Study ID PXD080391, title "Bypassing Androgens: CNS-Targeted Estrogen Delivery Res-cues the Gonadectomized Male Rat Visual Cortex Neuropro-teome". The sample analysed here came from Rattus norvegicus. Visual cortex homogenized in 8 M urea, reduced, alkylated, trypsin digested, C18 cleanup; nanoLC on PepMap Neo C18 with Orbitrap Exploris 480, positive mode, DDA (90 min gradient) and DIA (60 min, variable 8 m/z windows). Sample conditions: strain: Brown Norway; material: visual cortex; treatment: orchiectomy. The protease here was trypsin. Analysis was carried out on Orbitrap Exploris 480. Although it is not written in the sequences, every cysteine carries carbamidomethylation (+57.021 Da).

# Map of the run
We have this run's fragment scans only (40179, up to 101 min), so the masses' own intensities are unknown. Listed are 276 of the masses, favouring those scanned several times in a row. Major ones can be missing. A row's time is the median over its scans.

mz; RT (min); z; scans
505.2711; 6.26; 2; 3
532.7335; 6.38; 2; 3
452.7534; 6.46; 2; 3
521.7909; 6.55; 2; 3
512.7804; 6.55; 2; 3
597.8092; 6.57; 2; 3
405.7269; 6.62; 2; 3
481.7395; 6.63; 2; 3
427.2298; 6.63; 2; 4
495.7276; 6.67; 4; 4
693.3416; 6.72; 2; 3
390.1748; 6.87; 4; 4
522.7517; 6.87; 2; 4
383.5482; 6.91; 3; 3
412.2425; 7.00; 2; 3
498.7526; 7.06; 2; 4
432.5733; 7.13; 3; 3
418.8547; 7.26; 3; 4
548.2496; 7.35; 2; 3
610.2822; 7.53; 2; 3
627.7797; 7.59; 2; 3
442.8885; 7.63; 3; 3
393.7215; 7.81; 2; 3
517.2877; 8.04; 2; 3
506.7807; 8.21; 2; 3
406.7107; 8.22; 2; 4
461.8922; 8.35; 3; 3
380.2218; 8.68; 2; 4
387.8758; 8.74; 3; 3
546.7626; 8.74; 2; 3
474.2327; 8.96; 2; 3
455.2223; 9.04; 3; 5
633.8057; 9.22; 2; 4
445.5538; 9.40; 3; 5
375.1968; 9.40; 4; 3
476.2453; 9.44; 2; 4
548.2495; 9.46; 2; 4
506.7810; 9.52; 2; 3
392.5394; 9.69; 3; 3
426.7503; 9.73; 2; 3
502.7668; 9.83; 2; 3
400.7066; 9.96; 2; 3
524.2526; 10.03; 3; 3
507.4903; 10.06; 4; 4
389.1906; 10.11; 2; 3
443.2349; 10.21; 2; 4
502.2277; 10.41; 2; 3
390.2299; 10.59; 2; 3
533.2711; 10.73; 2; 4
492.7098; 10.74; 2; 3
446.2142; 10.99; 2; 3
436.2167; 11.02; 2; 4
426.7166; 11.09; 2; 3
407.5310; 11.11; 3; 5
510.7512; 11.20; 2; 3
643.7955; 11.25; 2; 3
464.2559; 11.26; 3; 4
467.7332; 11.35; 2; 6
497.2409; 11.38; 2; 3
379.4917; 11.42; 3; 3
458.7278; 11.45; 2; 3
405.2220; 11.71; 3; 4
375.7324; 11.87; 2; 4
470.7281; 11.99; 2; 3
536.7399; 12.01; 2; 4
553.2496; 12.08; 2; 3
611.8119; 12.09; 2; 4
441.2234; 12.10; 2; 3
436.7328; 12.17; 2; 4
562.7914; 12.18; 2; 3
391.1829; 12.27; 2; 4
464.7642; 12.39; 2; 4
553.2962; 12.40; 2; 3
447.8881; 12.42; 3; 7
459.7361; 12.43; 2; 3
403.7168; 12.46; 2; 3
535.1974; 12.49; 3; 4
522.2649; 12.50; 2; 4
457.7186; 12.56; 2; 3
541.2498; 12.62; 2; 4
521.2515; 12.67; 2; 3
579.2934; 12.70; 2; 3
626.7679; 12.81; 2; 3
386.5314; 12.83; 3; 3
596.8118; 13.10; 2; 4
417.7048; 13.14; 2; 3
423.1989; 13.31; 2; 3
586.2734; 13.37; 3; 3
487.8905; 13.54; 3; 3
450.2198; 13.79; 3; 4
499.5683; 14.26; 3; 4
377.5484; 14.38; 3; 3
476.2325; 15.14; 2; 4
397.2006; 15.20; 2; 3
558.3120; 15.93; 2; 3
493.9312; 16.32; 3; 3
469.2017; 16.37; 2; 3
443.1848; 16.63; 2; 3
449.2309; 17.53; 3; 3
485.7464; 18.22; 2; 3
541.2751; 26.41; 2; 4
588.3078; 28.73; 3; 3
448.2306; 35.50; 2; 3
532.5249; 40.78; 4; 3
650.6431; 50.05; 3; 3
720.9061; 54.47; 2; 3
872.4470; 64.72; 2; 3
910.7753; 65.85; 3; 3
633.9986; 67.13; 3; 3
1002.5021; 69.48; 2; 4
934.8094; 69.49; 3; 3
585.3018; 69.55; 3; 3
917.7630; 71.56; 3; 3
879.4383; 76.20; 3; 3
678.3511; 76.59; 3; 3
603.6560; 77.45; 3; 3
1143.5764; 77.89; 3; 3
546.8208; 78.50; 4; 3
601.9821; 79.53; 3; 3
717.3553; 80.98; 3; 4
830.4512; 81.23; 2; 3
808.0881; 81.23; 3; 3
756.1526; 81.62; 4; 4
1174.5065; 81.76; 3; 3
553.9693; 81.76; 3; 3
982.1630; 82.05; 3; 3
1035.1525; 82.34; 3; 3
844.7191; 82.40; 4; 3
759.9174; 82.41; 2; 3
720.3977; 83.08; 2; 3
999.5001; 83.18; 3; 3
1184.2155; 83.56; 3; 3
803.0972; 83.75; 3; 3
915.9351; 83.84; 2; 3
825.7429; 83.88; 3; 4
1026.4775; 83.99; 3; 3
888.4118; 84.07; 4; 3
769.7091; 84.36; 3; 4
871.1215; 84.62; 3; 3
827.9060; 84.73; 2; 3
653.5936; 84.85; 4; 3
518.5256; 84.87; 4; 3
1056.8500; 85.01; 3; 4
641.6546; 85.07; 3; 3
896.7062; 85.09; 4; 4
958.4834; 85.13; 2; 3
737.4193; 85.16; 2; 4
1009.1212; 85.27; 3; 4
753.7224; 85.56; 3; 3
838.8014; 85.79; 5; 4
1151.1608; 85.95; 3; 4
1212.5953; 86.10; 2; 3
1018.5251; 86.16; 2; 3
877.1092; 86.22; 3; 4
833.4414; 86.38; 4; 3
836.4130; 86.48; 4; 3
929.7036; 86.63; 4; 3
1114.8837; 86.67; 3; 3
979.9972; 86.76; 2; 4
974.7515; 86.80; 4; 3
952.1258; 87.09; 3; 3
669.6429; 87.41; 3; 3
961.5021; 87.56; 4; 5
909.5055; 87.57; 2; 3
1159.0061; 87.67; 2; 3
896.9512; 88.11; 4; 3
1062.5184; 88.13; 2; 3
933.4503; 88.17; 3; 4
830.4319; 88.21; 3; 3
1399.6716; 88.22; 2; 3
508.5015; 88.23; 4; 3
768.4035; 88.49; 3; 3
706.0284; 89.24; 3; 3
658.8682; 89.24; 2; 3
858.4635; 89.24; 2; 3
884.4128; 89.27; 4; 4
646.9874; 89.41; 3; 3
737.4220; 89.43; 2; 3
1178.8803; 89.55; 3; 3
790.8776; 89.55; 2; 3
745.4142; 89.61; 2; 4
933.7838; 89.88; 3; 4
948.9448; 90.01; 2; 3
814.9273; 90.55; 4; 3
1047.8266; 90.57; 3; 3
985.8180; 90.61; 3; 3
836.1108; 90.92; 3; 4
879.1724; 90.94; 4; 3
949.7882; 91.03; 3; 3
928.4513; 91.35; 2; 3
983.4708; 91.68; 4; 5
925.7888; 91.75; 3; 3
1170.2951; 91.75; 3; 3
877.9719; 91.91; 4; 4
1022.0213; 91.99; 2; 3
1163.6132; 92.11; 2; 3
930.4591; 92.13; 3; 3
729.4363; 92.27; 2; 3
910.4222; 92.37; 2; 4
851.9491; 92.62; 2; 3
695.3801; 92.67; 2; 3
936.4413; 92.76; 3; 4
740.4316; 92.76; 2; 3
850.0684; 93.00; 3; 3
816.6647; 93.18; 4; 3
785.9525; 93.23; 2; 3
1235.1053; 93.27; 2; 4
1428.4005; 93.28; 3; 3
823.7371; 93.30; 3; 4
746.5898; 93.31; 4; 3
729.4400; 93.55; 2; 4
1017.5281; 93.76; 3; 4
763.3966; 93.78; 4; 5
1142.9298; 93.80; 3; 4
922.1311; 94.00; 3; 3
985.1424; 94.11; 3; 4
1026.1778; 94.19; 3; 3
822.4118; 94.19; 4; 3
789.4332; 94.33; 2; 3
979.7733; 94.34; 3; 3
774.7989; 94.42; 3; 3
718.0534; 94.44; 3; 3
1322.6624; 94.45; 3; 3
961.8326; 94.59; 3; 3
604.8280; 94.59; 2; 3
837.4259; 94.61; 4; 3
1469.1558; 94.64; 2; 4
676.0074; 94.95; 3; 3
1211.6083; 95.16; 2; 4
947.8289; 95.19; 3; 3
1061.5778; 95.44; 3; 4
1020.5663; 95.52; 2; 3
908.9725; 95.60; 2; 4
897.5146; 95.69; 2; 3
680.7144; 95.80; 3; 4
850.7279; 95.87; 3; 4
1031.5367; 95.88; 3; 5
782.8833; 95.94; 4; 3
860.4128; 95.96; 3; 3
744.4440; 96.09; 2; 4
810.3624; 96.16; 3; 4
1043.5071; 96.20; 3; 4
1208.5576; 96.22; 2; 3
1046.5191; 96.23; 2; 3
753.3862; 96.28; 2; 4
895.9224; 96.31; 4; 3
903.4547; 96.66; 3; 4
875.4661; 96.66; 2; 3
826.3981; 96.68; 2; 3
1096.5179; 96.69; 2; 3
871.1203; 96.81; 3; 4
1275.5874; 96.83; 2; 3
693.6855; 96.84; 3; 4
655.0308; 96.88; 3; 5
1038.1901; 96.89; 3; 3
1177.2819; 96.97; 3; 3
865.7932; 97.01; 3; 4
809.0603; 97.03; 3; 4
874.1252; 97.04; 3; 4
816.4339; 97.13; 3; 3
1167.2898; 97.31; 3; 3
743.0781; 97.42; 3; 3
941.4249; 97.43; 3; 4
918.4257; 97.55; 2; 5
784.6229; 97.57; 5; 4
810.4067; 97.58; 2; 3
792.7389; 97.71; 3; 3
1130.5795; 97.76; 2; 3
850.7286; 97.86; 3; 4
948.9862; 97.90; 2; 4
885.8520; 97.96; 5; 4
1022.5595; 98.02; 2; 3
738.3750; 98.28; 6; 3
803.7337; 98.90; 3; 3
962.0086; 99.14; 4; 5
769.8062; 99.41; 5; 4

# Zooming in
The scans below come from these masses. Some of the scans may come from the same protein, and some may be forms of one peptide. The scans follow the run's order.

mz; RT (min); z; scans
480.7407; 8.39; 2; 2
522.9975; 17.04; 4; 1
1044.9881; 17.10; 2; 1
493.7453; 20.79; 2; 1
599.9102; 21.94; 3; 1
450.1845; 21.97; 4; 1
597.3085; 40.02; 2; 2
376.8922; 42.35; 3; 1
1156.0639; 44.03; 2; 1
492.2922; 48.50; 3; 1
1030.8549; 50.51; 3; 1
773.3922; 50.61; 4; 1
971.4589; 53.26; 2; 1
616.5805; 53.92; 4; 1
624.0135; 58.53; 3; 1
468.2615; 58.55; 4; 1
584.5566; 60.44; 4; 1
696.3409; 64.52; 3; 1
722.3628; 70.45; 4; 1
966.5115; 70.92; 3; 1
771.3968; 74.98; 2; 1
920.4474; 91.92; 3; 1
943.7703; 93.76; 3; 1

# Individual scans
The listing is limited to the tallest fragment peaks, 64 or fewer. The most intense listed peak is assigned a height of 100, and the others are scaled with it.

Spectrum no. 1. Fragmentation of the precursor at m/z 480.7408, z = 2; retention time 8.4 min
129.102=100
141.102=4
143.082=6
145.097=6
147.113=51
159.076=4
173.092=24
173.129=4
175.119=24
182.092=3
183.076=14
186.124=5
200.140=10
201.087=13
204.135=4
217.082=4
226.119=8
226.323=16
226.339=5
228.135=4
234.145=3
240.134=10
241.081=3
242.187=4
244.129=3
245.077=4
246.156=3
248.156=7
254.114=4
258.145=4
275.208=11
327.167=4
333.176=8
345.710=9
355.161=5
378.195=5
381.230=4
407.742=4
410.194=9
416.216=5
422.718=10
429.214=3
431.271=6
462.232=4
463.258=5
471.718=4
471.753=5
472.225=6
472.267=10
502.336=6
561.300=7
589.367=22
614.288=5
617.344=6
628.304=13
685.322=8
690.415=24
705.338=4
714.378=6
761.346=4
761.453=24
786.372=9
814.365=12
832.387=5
Suggested sequence: no confident match

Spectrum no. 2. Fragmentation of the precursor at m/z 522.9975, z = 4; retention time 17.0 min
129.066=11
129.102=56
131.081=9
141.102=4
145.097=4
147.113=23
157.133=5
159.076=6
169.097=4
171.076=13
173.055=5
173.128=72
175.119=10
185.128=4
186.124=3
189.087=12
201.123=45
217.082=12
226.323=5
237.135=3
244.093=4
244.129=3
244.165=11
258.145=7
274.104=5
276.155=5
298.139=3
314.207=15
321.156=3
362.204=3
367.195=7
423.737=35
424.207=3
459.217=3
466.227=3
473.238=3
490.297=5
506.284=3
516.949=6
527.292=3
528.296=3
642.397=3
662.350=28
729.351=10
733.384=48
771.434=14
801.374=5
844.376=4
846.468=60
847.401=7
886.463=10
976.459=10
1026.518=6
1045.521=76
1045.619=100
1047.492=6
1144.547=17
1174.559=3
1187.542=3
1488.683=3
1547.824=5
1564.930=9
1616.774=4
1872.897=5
Suggested sequence: TDGAQKTENPAEGKEQEEK
Match confidence: 0.90
Peaks accounted for: 147.113 y1 | 276.155 y2 | 424.207 y7^2 | 976.459 y8 | 1047.492 y9 | 1144.547 y10 | 1488.683 y13 | 1616.774 y14 | 1872.897 y17 | 217.082 b2 | 274.104 b3 | 129.102 y1-H2O | 258.145 y2-H2O | 189.087 a2
Probable second peptide in the scan: SILAGDKTNK [z=2] - 201.123 b2 | 314.207 b3 | 362.204 y3 | 490.297 y4 | 662.350 y6 | 733.384 y7 | 846.468 y8

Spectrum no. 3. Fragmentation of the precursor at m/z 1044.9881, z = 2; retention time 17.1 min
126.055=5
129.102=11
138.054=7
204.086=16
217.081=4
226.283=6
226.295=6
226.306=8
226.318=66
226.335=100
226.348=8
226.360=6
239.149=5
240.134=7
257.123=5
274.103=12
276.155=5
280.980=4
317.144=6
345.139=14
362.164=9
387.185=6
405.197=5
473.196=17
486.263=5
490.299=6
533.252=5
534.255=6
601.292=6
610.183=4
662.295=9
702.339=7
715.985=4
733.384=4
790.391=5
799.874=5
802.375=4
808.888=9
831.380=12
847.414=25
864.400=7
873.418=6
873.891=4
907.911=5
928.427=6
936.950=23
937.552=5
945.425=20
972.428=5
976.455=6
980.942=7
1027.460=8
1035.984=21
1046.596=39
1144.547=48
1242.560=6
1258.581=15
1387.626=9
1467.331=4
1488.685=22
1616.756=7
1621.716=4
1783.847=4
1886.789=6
The same neutral mass as scan 2, in a different charge state and at about the same time. Recurring here: that scan's b2, b3, y2, y8, y10, y13 and y14.
Suggested sequence: TDGAQKTENPAEGKEQEEK
Match confidence: 0.99
Peaks accounted for: 276.155 y2 | 405.197 y3 | 533.252 y4 | 662.295 y5 | 790.391 y6 | 847.414 y7 | 976.455 y8 | 1144.547 y10 | 1258.581 y11 | 1387.626 y12 | 1488.685 y13 | 1616.756 y14 | 808.888 y14^2 | 936.950 y17^2 | 217.081 b2 | 274.103 b3 | 345.139 b4 | 473.196 b5 | 601.292 b6 | 702.339 b7 | 831.380 b8 | 945.425 b9 | 1242.560 b12 | 129.102 y1-H2O | 387.185 y3-H2O | 864.400 y15-NH3^2 | 928.427 y17-NH3^2 | 317.144 a4 | 1035.984 p-H2O^2 | 257.123 int. GAQ

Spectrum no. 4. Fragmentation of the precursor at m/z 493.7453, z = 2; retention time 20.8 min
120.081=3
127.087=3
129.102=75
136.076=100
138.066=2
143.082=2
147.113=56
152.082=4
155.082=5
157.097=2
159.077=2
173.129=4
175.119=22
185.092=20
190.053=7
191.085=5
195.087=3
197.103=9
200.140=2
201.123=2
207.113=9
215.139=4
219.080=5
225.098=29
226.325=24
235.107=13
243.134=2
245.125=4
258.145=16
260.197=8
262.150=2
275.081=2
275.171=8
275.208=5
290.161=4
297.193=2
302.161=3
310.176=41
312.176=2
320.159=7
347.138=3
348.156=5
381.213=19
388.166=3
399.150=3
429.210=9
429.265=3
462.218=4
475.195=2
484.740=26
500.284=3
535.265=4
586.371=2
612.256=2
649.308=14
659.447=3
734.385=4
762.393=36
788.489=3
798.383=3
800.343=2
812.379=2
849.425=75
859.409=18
Suggested sequence: HSLNCLSR
Match confidence: 0.99
Peaks accounted for: 175.119 y1 | 262.150 y2 | 535.265 y4 | 649.308 y5 | 762.393 y6 | 849.425 y7 | 225.098 b2 | 612.256 b5 | 812.379 b7 | 245.125 y2-NH3 | 197.103 a2 | 484.740 p-H2O^2 | 388.166 int. LNC | 475.195 int. SLNC

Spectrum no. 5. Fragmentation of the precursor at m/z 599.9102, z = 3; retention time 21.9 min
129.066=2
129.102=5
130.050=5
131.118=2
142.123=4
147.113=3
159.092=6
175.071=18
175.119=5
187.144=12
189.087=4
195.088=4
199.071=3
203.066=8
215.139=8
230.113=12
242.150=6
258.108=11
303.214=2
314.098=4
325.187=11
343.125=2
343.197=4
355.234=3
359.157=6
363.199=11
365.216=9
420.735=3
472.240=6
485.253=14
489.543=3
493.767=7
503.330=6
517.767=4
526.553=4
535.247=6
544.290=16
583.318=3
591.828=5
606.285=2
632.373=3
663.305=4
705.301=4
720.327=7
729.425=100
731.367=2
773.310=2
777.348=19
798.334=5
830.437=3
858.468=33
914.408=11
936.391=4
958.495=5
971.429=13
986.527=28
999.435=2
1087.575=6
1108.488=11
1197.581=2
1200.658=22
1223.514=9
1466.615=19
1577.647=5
Suggested sequence: DSEGWDHGHGGGAGDTSR
Match confidence: 0.99
Peaks accounted for: 175.119 y1 | 363.199 y3 | 535.247 y5 | 606.285 y6 | 663.305 y7 | 720.327 y8 | 777.348 y9 | 914.408 y10 | 971.429 y11 | 1108.488 y12 | 1223.514 y13 | 705.301 y14^2 | 1466.615 y15 | 489.543 y15^3 | 798.334 y16^2 | 203.066 b2 | 1577.647 y16-H2O | 314.098 b3-H2O | 175.071 a2 | 159.092 immonium W
Probable second peptide in the scan: LTQEPESIRK [z=2] - 147.113 y1 | 215.139 b2 | 303.214 y2 | 343.197 b3 | 472.240 b4 | 503.330 y4 | 632.373 y5 | 729.425 y6 | 858.468 y7 | 986.527 y8 | 1087.575 y9

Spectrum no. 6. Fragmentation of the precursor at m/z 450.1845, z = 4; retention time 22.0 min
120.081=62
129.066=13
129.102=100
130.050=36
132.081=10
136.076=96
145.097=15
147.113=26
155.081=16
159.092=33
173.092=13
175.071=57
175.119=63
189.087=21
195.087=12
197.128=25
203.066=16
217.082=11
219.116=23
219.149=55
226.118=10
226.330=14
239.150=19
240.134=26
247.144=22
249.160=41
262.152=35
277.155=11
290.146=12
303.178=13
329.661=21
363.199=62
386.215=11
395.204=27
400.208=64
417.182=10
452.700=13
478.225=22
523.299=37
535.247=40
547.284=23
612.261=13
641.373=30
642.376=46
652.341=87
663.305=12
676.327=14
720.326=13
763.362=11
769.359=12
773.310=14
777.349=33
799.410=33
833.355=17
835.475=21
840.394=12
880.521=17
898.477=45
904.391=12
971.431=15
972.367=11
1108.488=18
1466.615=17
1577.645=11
The same neutral mass as scan 5, in a different charge state and at about the same time. The peaks in common include that scan's y3, y5, y7, y8, y9, y11, y12 and y15.
Suggested sequence: DSEGWDHGHGGGAGDTSR
Match confidence: 0.99
Peaks accounted for: 175.119 y1 | 262.152 y2 | 363.199 y3 | 478.225 y4 | 535.247 y5 | 663.305 y7 | 720.326 y8 | 777.349 y9 | 971.431 y11 | 1108.488 y12 | 612.261 y13^2 | 1466.615 y15 | 203.066 b2 | 1577.645 y16-H2O | 175.071 a2 | 159.092 immonium W

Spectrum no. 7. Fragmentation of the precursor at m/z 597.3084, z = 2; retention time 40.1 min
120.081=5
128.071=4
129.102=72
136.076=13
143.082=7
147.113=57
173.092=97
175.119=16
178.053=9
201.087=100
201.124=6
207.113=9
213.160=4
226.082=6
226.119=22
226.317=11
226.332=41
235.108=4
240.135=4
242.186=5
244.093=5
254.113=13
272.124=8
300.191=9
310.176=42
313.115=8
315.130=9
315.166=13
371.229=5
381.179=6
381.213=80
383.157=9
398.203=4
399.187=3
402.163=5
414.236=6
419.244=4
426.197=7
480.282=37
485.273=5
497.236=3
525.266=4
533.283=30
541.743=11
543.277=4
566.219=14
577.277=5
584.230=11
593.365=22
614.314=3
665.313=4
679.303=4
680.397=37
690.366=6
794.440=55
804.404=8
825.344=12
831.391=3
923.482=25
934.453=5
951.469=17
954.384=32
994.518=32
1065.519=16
Suggested sequence: KNFNICLER
Match confidence: 0.90
Peaks accounted for: 175.119 y1 | 577.277 y4 | 690.366 y5 | 804.404 y6 | 951.469 y7 | 1065.519 y8 | 934.453 y7-NH3 | 226.119 b2-NH3 | 120.081 immonium F
Probable second peptide in the scan: LKECMDMLR [z=2] - 242.186 b2 | 371.229 b3 | 419.244 y3 | 665.313 y5 | 825.344 y6 | 954.384 y7

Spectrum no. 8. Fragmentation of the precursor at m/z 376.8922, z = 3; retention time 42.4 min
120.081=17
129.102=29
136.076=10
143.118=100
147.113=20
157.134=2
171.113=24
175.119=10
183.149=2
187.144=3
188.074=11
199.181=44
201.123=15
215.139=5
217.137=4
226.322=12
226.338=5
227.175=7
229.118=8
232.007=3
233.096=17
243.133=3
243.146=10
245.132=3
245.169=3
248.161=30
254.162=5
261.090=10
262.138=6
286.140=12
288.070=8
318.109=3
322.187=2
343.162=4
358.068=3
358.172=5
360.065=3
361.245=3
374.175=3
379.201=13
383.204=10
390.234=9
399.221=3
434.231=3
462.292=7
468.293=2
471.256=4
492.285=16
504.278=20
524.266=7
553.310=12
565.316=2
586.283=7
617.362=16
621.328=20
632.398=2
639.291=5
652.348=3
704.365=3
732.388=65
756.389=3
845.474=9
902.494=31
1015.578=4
Suggested sequence: IIGIDINKDK
Match confidence: 0.99
Peaks accounted for: 147.113 y1 | 262.138 y2 | 390.234 y3 | 504.278 y4 | 617.362 y5 | 732.388 y6 | 845.474 y7 | 902.494 y8 | 1015.578 y9 | 227.175 b2 | 129.102 y1-H2O | 199.181 a2 | 286.140 int. GID | 343.162 int. DIN | 358.172 int. NKD | 399.221 int. IGID | 471.256 int. DINK

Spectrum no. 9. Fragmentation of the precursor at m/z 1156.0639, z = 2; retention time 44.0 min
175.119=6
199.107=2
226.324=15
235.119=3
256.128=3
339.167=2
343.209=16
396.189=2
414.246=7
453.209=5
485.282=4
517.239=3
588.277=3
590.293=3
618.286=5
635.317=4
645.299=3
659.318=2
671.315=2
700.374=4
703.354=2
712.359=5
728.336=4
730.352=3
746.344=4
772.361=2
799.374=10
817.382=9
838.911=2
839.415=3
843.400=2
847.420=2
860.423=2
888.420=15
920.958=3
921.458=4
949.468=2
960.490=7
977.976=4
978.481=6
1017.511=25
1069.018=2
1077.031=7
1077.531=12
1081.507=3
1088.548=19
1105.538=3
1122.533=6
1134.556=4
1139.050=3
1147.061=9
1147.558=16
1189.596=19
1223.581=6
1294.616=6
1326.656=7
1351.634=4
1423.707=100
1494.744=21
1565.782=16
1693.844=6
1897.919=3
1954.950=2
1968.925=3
Suggested sequence: TGPTGGFQAAPHTAGPYSQAAPAR
Match confidence: 0.99
Peaks accounted for: 175.119 y1 | 343.209 y3 | 414.246 y4 | 485.282 y5 | 700.374 y7 | 960.490 y9 | 1017.511 y10 | 1088.548 y11 | 1189.596 y12 | 1326.656 y13 | 1423.707 y14 | 712.359 y14^2 | 1494.744 y15 | 1565.782 y16 | 1693.844 y17 | 847.420 y17^2 | 920.958 y18^2 | 949.468 y19^2 | 1954.950 y20 | 977.976 y20^2 | 1077.031 y22^2 | 1105.538 y23^2 | 256.128 b3 | 618.286 b7 | 746.344 b8 | 817.382 b9 | 888.420 b10 | 1122.533 b12 | 1223.581 b13 | 1294.616 b14 | 1351.634 b15 | 1968.925 b21 | 703.354 y14-H2O^2 | 838.911 y17-NH3^2 | 339.167 b4-H2O | 396.189 b5-H2O | 453.209 b6-H2O | 728.336 b8-H2O | 799.374 b9-H2O | 590.293 a7 | 860.423 a10 | 1147.061 p-H2O^2 | 1147.558 p-NH3^2 | 199.107 int. PT | 235.119 int. PH | 588.277 int. PTGGFQ | 839.415 y17-NH3^2 iso1 | 921.458 y18^2 iso1 | 978.481 y20^2 iso1 | 1077.531 y22^2 iso1

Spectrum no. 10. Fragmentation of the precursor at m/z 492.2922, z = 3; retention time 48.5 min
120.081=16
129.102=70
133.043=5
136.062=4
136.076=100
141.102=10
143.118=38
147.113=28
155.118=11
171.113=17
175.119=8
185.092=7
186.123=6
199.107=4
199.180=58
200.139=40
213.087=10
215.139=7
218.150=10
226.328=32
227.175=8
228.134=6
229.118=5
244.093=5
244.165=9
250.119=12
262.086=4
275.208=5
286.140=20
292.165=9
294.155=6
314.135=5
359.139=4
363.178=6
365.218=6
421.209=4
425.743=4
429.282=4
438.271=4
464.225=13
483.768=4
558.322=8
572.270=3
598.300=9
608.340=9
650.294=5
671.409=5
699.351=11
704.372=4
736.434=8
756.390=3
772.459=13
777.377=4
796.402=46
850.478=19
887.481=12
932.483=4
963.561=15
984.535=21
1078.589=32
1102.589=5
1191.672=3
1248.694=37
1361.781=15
Against scan 8, the neutral mass is about 346.20 Da heavier. Shared peaks include scan 8's b2 and y1. Shifted by that mass: that scan's y2 to 608.340 (y5 here), y3 to 736.434 (y6 here), y4 to 850.478 (y7 here), y5 to 963.561 (y8 here), y6 to 1078.589 (y9 here).
Suggested sequence: IIGIDINKDKFAK
Match confidence: 0.99
Peaks accounted for: 147.113 y1 | 218.150 y2 | 365.218 y3 | 608.340 y5 | 736.434 y6 | 850.478 y7 | 425.743 y7^2 | 963.561 y8 | 1078.589 y9 | 1191.672 y10 | 1248.694 y11 | 1361.781 y12 | 227.175 b2 | 129.102 y1-H2O | 200.139 y2-H2O | 199.180 a2 | 286.140 int. GID | 120.081 immonium F

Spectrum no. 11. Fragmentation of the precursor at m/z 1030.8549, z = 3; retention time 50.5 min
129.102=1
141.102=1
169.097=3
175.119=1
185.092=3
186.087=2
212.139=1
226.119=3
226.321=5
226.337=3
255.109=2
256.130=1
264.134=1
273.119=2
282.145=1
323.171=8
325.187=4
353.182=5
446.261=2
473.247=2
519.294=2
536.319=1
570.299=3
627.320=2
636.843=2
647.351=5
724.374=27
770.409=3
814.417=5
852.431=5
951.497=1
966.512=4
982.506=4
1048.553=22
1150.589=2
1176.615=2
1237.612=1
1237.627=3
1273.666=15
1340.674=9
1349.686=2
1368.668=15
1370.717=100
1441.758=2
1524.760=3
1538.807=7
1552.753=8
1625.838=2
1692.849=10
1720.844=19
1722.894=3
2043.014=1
Suggested sequence: ANSVQASRPAPASMPSPAPPQPVQPGPPGGSR
Match confidence: 0.99
Peaks accounted for: 175.119 y1 | 473.247 y5 | 570.299 y6 | 627.320 y7 | 724.374 y8 | 852.431 y9 | 951.497 y10 | 1048.553 y11 | 1176.615 y12 | 1273.666 y13 | 1370.717 y14 | 1441.758 y15 | 1538.807 y16 | 1625.838 y17 | 1722.894 y18 | 186.087 b2 | 273.119 b3 | 814.417 b8 | 982.506 b10 | 1150.589 b12 | 1237.627 b13 | 1368.668 b14 | 1552.753 b16 | 1720.844 b18 | 2043.014 b21 | 255.109 b3-H2O | 1340.674 a14 | 1524.760 a16 | 1692.849 a18 | 141.102 int. PA-CO | 169.097 int. PA | 185.092 int. PS | 226.119 int. PQ | 256.130 int. PAS | 264.134 int. PSP-H2O | 282.145 int. PSP | 323.171 int. PPQ | 325.187 int. QPV | 353.182 int. PSPA | 519.294 int. PPQPV | 647.351 int. PPQPVQ

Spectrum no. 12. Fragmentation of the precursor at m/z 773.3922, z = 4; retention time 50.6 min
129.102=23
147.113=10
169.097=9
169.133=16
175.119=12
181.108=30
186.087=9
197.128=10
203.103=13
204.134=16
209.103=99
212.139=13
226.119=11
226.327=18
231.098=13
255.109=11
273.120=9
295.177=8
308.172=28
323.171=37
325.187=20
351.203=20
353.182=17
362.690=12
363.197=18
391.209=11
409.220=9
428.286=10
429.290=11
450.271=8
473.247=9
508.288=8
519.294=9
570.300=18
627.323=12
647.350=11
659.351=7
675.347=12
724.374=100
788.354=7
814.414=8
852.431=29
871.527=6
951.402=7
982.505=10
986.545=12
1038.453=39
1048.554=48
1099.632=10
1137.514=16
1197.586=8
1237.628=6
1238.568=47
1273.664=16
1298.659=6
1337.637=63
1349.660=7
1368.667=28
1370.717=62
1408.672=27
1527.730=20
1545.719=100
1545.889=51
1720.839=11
The same neutral mass as scan 11, in a different charge state and at about the same time. Recurring here: scan 11's y5, y6, y7, y8, y9, y11, y13 and y14.
Suggested sequence: ANSVQASRPAPASMPSPAPPQPVQPGPPGGSR
Match confidence: 0.90
Peaks accounted for: 175.119 y1 | 473.247 y5 | 570.300 y6 | 627.323 y7 | 724.374 y8 | 362.690 y8^2 | 852.431 y9 | 1048.554 y11 | 1273.664 y13 | 1370.717 y14 | 186.087 b2 | 273.120 b3 | 814.414 b8 | 982.505 b10 | 1237.628 b13 | 1368.667 b14 | 1720.839 b18 | 255.109 b3-H2O | 323.171 int. PPQ | 325.187 int. QPV | 353.182 int. PSPA | 519.294 int. PPQPV | 647.350 int. PPQPVQ

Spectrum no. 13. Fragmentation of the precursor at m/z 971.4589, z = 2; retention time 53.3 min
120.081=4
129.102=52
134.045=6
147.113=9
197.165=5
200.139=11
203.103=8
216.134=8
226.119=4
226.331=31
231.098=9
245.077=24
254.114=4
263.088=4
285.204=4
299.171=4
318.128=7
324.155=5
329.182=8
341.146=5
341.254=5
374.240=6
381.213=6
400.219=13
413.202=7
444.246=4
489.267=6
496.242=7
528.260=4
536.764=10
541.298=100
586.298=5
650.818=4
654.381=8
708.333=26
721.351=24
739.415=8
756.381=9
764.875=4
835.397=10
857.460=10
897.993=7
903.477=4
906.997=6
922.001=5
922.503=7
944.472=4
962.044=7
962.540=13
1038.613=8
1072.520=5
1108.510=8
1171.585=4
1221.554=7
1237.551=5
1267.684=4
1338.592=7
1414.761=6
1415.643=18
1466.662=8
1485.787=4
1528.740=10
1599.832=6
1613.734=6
Suggested sequence: AKEFGATECINPQDFSK
Match confidence: 0.99
Peaks accounted for: 147.113 y1 | 381.213 y3 | 496.242 y4 | 721.351 y6 | 835.397 y7 | 1108.510 y9 | 1237.551 y10 | 1338.592 y11 | 1466.662 y13 | 1613.734 y14 | 200.139 b2 | 329.182 b3 | 1221.554 b11 | 129.102 y1-H2O | 216.134 y2-H2O | 586.298 b6-H2O | 341.146 int. PQD | 120.081 immonium F
Probable second peptide in the scan: KVINAFNDGLKHLDNLK [z=2] - 341.254 b3 | 374.240 y3 | 489.267 y4 | 739.415 y6

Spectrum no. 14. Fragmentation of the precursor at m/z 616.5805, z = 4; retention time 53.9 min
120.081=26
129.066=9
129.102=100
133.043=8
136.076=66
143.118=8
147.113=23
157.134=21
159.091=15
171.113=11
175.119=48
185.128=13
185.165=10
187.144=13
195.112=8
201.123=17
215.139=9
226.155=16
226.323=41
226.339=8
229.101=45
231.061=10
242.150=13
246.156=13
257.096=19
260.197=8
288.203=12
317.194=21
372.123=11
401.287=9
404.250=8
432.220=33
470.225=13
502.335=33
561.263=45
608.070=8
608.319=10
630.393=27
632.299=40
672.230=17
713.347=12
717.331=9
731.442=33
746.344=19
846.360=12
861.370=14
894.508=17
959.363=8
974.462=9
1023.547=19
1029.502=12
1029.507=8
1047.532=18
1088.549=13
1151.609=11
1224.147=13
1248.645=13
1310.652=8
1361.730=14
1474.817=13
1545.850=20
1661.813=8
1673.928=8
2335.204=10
Suggested sequence: KANRPYDEPKLQEYTQTILR
Match confidence: 0.99
Peaks accounted for: 175.119 y1 | 288.203 y2 | 401.287 y3 | 502.335 y4 | 630.393 y5 | 731.442 y6 | 894.508 y7 | 1023.547 y8 | 1151.609 y9 | 2335.204 y19 | 974.462 b8 | 1088.549 b18^2 | 470.225 int. DEPK | 136.076 immonium Y
Probable second peptide in the scan: SSQALLSQLYQSPNRR [z=3] - 1248.645 y10 | 1361.730 y11 | 1474.817 y12 | 1545.850 y13

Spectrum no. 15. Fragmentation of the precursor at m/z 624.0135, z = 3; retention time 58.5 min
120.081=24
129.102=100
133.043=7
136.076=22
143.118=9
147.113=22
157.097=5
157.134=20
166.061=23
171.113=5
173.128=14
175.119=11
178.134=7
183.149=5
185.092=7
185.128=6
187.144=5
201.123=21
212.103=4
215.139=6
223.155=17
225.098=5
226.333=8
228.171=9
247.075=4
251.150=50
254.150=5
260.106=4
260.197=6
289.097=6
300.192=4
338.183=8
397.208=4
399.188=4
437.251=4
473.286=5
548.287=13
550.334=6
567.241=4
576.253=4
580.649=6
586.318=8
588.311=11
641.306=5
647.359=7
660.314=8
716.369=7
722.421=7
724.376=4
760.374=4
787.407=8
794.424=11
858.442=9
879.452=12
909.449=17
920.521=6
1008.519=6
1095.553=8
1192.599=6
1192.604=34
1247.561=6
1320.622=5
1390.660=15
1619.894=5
Suggested sequence: LHSLVKPSVDFVCQLK
Match confidence: 0.99
Peaks accounted for: 147.113 y1 | 260.197 y2 | 548.287 y4 | 647.359 y5 | 794.424 y6 | 909.449 y7 | 1008.519 y8 | 1095.553 y9 | 1192.604 y10 | 1619.894 y14 | 586.318 y15^3 | 251.150 b2 | 338.183 b3 | 550.334 b5 | 129.102 y1-H2O | 223.155 a2 | 300.192 int. SLV | 399.188 int. PSVD | 437.251 int. HSLV | 120.081 immonium F | 133.043 immonium C(cam)

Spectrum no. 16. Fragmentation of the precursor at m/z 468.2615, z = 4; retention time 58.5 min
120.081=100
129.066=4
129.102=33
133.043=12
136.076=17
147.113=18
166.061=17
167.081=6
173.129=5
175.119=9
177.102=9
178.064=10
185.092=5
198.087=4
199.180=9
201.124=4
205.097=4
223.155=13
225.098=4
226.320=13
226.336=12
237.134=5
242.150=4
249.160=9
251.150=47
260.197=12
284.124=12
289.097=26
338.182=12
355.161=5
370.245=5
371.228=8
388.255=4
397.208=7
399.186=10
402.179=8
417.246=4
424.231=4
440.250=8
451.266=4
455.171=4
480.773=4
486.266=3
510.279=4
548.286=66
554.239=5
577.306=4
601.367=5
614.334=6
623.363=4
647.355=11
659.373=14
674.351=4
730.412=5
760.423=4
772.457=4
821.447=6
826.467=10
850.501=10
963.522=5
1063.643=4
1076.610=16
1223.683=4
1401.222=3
The same neutral mass as scan 15, at another charge and at about the same time. The peaks in common include scan 15's b2, b3, y1, y2, y4 and y5.
Suggested sequence: LHSLVKPSVDFVCQLK
Match confidence: 0.99
Peaks accounted for: 147.113 y1 | 260.197 y2 | 388.255 y3 | 548.286 y4 | 647.355 y5 | 251.150 b2 | 338.182 b3 | 451.266 b4 | 1076.610 b10 | 1223.683 b11 | 129.102 y1-H2O | 370.245 y3-H2O | 371.228 y3-NH3 | 223.155 a2 | 167.081 int. PS-H2O | 173.129 int. SL-CO | 185.092 int. PS | 201.124 int. SL | 225.098 int. HS | 242.150 int. QL | 289.097 int. CQ | 399.186 int. PSVD | 402.179 int. CQL | 120.081 immonium F | 133.043 immonium C(cam)

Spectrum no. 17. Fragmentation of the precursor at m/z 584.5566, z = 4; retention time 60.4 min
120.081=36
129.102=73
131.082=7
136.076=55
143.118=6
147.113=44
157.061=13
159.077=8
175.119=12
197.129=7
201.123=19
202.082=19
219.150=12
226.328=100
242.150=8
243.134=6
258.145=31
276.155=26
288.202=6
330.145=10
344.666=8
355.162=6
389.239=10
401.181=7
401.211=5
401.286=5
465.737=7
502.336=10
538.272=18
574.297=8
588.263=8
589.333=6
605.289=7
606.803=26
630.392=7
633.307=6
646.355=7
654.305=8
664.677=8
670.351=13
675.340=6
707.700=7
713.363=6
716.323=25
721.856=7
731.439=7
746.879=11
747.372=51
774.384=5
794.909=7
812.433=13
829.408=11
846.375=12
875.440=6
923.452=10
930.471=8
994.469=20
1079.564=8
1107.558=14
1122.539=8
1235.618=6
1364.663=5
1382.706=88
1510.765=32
Against scan 14, this peptide measures about 128.10 Da lighter. Recurring here: scan 14's y1, y2, y3, y4, y5 and y6. Moved by the same mass: that scan's b8 to 846.375 (b7 here).
Suggested sequence: ANRPYDEPKLQEYTQTILR
Match confidence: 0.90
Peaks accounted for: 175.119 y1 | 288.202 y2 | 401.286 y3 | 502.336 y4 | 630.392 y5 | 731.439 y6 | 846.375 b7 | 136.076 immonium Y

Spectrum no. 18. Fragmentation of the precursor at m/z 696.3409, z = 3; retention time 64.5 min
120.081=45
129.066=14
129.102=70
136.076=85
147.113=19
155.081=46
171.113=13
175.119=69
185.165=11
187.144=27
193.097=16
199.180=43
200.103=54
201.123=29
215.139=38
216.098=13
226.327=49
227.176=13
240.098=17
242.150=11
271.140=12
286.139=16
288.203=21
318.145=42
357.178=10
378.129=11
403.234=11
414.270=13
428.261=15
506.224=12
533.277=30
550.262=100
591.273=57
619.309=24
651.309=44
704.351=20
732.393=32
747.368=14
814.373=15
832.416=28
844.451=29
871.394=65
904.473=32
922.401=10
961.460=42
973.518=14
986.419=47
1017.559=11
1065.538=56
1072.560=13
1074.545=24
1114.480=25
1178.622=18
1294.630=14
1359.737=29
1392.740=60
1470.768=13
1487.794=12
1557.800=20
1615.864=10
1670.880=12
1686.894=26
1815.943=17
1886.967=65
Suggested sequence: unassigned
Several fragments fit a peptide of similar m/z: AQAEAQQPVFNTLRDELR [z=3] - 175.119 y1 | 200.103 b2 | 271.140 b3 | 288.203 y2 | 1359.737 y11 | 1487.794 y12 | 1615.864 y13 | 1686.894 y14 | 1815.943 y15 | 1886.967 y16

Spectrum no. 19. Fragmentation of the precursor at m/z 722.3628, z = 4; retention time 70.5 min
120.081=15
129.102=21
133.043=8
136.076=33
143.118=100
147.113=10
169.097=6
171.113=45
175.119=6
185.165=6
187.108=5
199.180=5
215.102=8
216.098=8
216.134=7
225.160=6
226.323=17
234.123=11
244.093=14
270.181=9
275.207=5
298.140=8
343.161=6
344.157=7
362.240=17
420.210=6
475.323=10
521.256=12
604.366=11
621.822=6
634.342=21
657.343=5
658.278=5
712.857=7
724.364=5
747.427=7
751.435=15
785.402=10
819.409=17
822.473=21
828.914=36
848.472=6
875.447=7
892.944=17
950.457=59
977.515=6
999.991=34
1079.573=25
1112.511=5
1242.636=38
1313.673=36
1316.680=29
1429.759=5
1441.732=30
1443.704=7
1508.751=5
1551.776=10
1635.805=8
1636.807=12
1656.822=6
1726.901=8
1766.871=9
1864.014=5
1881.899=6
Suggested sequence: NFGEEKIPQSHIQQICETILTSGEK
Match confidence: 0.90
Peaks accounted for: 147.113 y1 | 420.210 y4 | 521.256 y5 | 634.342 y6 | 747.427 y7 | 848.472 y8 | 977.515 y9 | 1508.751 b13 | 1636.807 b14 | 875.447 b15^2 | 129.102 y1-H2O | 344.157 b6-H2O^2 | 234.123 a2 | 120.081 immonium F | 133.043 immonium C(cam)

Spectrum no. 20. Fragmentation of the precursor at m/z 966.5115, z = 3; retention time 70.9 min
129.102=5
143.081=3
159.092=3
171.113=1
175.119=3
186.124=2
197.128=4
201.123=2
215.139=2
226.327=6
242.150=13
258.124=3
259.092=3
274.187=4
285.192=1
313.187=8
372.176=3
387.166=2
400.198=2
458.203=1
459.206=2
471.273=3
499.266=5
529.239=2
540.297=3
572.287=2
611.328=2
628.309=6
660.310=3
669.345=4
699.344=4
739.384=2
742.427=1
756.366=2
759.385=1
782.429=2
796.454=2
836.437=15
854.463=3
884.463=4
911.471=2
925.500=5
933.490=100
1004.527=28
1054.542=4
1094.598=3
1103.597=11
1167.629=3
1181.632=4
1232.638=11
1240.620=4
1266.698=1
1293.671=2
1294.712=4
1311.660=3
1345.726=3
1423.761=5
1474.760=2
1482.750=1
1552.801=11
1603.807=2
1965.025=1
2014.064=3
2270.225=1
Suggested sequence: AAVAWEAGKPLSIEEIEVAPPQAHEVR
Match confidence: 0.99
Peaks accounted for: 175.119 y1 | 274.187 y2 | 611.328 y5 | 739.384 y6 | 836.437 y7 | 933.490 y8 | 1004.527 y9 | 1103.597 y10 | 1232.638 y11 | 1345.726 y12 | 1474.760 y13 | 1603.807 y14 | 2014.064 y18 | 2270.225 y21 | 143.081 b2 | 242.150 b3 | 313.187 b4 | 499.266 b5 | 628.309 b6 | 699.344 b7 | 756.366 b8 | 884.463 b9 | 1094.598 b11 | 1181.632 b12 | 1294.712 b13 | 1423.761 b14 | 1552.801 b15 | 1965.025 b19 | 285.192 a4 | 471.273 a5 | 171.113 int. AV | 186.124 int. GK | 201.123 int. LS | 258.124 int. AW | 259.092 int. EE | 372.176 int. IEE | 387.166 int. AWE | 458.203 int. AWEA | 459.206 int. SIEE | 660.310 int. PPQAHE | 669.345 int. PLSIEE | 159.092 immonium W

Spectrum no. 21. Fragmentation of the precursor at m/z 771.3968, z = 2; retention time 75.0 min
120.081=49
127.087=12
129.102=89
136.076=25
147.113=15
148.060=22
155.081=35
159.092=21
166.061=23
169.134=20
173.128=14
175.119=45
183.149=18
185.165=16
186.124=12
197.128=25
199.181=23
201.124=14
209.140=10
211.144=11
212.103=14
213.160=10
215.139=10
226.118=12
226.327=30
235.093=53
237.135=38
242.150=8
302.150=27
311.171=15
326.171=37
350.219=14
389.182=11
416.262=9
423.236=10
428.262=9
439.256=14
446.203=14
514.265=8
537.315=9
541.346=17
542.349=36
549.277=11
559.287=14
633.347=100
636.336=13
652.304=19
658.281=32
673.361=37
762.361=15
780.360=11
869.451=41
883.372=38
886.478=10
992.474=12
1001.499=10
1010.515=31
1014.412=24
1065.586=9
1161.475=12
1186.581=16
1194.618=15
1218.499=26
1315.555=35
Suggested sequence: IGPYQPNVPVEISE
Match confidence: 0.90
Peaks accounted for: 148.060 y1 | 235.093 y2 | 559.287 b5 | 869.451 b8 | 1194.618 b11 | 136.076 immonium Y

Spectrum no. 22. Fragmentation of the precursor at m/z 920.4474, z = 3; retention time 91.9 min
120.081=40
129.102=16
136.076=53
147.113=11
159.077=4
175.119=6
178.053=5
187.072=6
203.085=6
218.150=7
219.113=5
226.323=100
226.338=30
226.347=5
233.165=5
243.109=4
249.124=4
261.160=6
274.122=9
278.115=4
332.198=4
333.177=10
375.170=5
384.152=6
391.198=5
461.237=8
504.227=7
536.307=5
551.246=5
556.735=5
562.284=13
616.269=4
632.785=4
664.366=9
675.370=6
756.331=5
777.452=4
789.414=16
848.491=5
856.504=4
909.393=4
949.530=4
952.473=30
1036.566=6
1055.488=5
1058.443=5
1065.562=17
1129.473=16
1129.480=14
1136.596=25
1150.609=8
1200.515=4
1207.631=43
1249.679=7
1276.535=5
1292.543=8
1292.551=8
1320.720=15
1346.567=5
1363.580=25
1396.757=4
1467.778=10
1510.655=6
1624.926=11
Suggested sequence: GYGLCHGAAGNAYAFLALYNLTQDAK
Match confidence: 0.99
Peaks accounted for: 147.113 y1 | 218.150 y2 | 333.177 y3 | 461.237 y4 | 562.284 y5 | 675.370 y6 | 789.414 y7 | 952.473 y8 | 1065.562 y9 | 1136.596 y10 | 1249.679 y11 | 1396.757 y12 | 1467.778 y13 | 278.115 b3 | 391.198 b4 | 1058.443 b11 | 1129.480 b12 | 1292.551 b13 | 1363.580 b14 | 1510.655 b15 | 129.102 y1-H2O | 203.085 b2-H2O | 556.735 b12-NH3^2 | 1346.567 b14-NH3 | 159.077 int. DA-CO | 187.072 int. DA | 219.113 int. AF | 233.165 int. FL-CO | 243.109 int. AGN | 261.160 int. FL | 274.122 int. LC | 332.198 int. AFL | 120.081 immonium F | 136.076 immonium Y

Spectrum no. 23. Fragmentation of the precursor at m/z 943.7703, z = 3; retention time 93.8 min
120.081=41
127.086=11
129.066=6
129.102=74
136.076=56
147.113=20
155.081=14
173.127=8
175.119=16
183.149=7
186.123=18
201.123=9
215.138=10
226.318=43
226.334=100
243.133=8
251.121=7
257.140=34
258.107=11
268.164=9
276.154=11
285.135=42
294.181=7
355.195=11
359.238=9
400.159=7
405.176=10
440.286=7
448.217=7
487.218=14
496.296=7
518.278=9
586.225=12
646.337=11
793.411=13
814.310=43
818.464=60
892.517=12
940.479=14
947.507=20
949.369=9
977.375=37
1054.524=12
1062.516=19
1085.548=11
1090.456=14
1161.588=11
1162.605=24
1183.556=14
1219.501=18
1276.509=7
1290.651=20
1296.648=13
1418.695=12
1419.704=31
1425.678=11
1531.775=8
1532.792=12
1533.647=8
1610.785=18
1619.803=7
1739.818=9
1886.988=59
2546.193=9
Suggested sequence: HFDADGNGYIEGKELENFFQELEK
Match confidence: 0.99
Peaks accounted for: 147.113 y1 | 276.154 y2 | 518.278 y4 | 646.337 y5 | 793.411 y6 | 940.479 y7 | 1054.524 y8 | 1183.556 y9 | 1296.648 y10 | 1425.678 y11 | 1610.785 y13 | 1739.818 y14 | 285.135 b2 | 400.159 b3 | 586.225 b5 | 814.310 b8 | 977.375 b9 | 1090.456 b10 | 1219.501 b11 | 1276.509 b12 | 1533.647 b14 | 129.102 y1-H2O | 257.140 a2 | 405.176 int. FQE | 448.217 int. NGYI | 120.081 immonium F | 136.076 immonium Y

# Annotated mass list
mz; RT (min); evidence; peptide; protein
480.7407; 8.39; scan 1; unknown; -
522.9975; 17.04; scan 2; TDGAQKTENPAEGKEQEEK; Matr3
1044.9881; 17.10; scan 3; TDGAQKTENPAEGKEQEEK; Matr3
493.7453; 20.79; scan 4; HSLNCLSR; Lancl1
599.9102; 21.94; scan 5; DSEGWDHGHGGGAGDTSR; Rph3a
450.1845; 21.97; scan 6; DSEGWDHGHGGGAGDTSR; Rph3a
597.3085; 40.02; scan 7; KNFNICLER; Rph3a
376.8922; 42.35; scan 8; IIGIDINKDK; Adh5 (or a close relative)
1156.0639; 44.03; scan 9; TGPTGGFQAAPHTAGPYSQAAPAR; Rph3a
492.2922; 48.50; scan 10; IIGIDINKDKFAK; Adh5
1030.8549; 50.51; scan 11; ANSVQASRPAPASMPSPAPPQPVQPGPPGGSR; Rph3a
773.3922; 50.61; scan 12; ANSVQASRPAPASMPSPAPPQPVQPGPPGGSR; Rph3a
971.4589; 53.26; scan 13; AKEFGATECINPQDFSK; Adh5
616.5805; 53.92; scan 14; KANRPYDEPKLQEYTQTILR; Calb2
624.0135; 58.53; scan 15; LHSLVKPSVDFVCQLK; Lancl1
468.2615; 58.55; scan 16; LHSLVKPSVDFVCQLK; Lancl1
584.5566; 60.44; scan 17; ANRPYDEPKLQEYTQTILR; Calb2
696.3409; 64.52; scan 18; unknown; -
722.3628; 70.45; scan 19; NFGEEKIPQSHIQQICETILTSGEK; Lancl1
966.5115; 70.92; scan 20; AAVAWEAGKPLSIEEIEVAPPQAHEVR; Adh5
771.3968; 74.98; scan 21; IGPYQPNVPVEISE; a variant or close relative of Matr3
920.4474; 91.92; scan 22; GYGLCHGAAGNAYAFLALYNLTQDAK; Lancl1
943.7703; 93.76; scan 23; HFDADGNGYIEGKELENFFQELEK; Calb2

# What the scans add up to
- Scans 2, 3 and 21: 2 peptides of Matrin-3 (Matr3, P43244) or of its close relatives.
- Scans 4, 15, 16, 19 and 22: 4 peptides of Glutathione S-transferase LANCL1 (Lancl1, Q9QX69). These scans cover residues 94-101, 168-192, 240-255 and 318-343 of its 399 residues.
- Scans 5, 6, 7, 9, 11 and 12: 4 peptides of Rabphilin-3A (Rph3a, P47709). These scans cover residues 244-261, 272-303, 337-360 and 500-508 of its 684 residues.
- Scans 8, 10, 13 and 20: 4 peptides of Alcohol dehydrogenase class-3 (Adh5, P12711). These scans cover residues 10-36 and 219-248 of its 374 residues. 1 of the peptides could also come from a close relative.
- Scans 14, 17 and 23: 3 peptides of Calretinin (Calb2, P47728). These scans cover residues 27-50 and 142-161 of its 271 residues.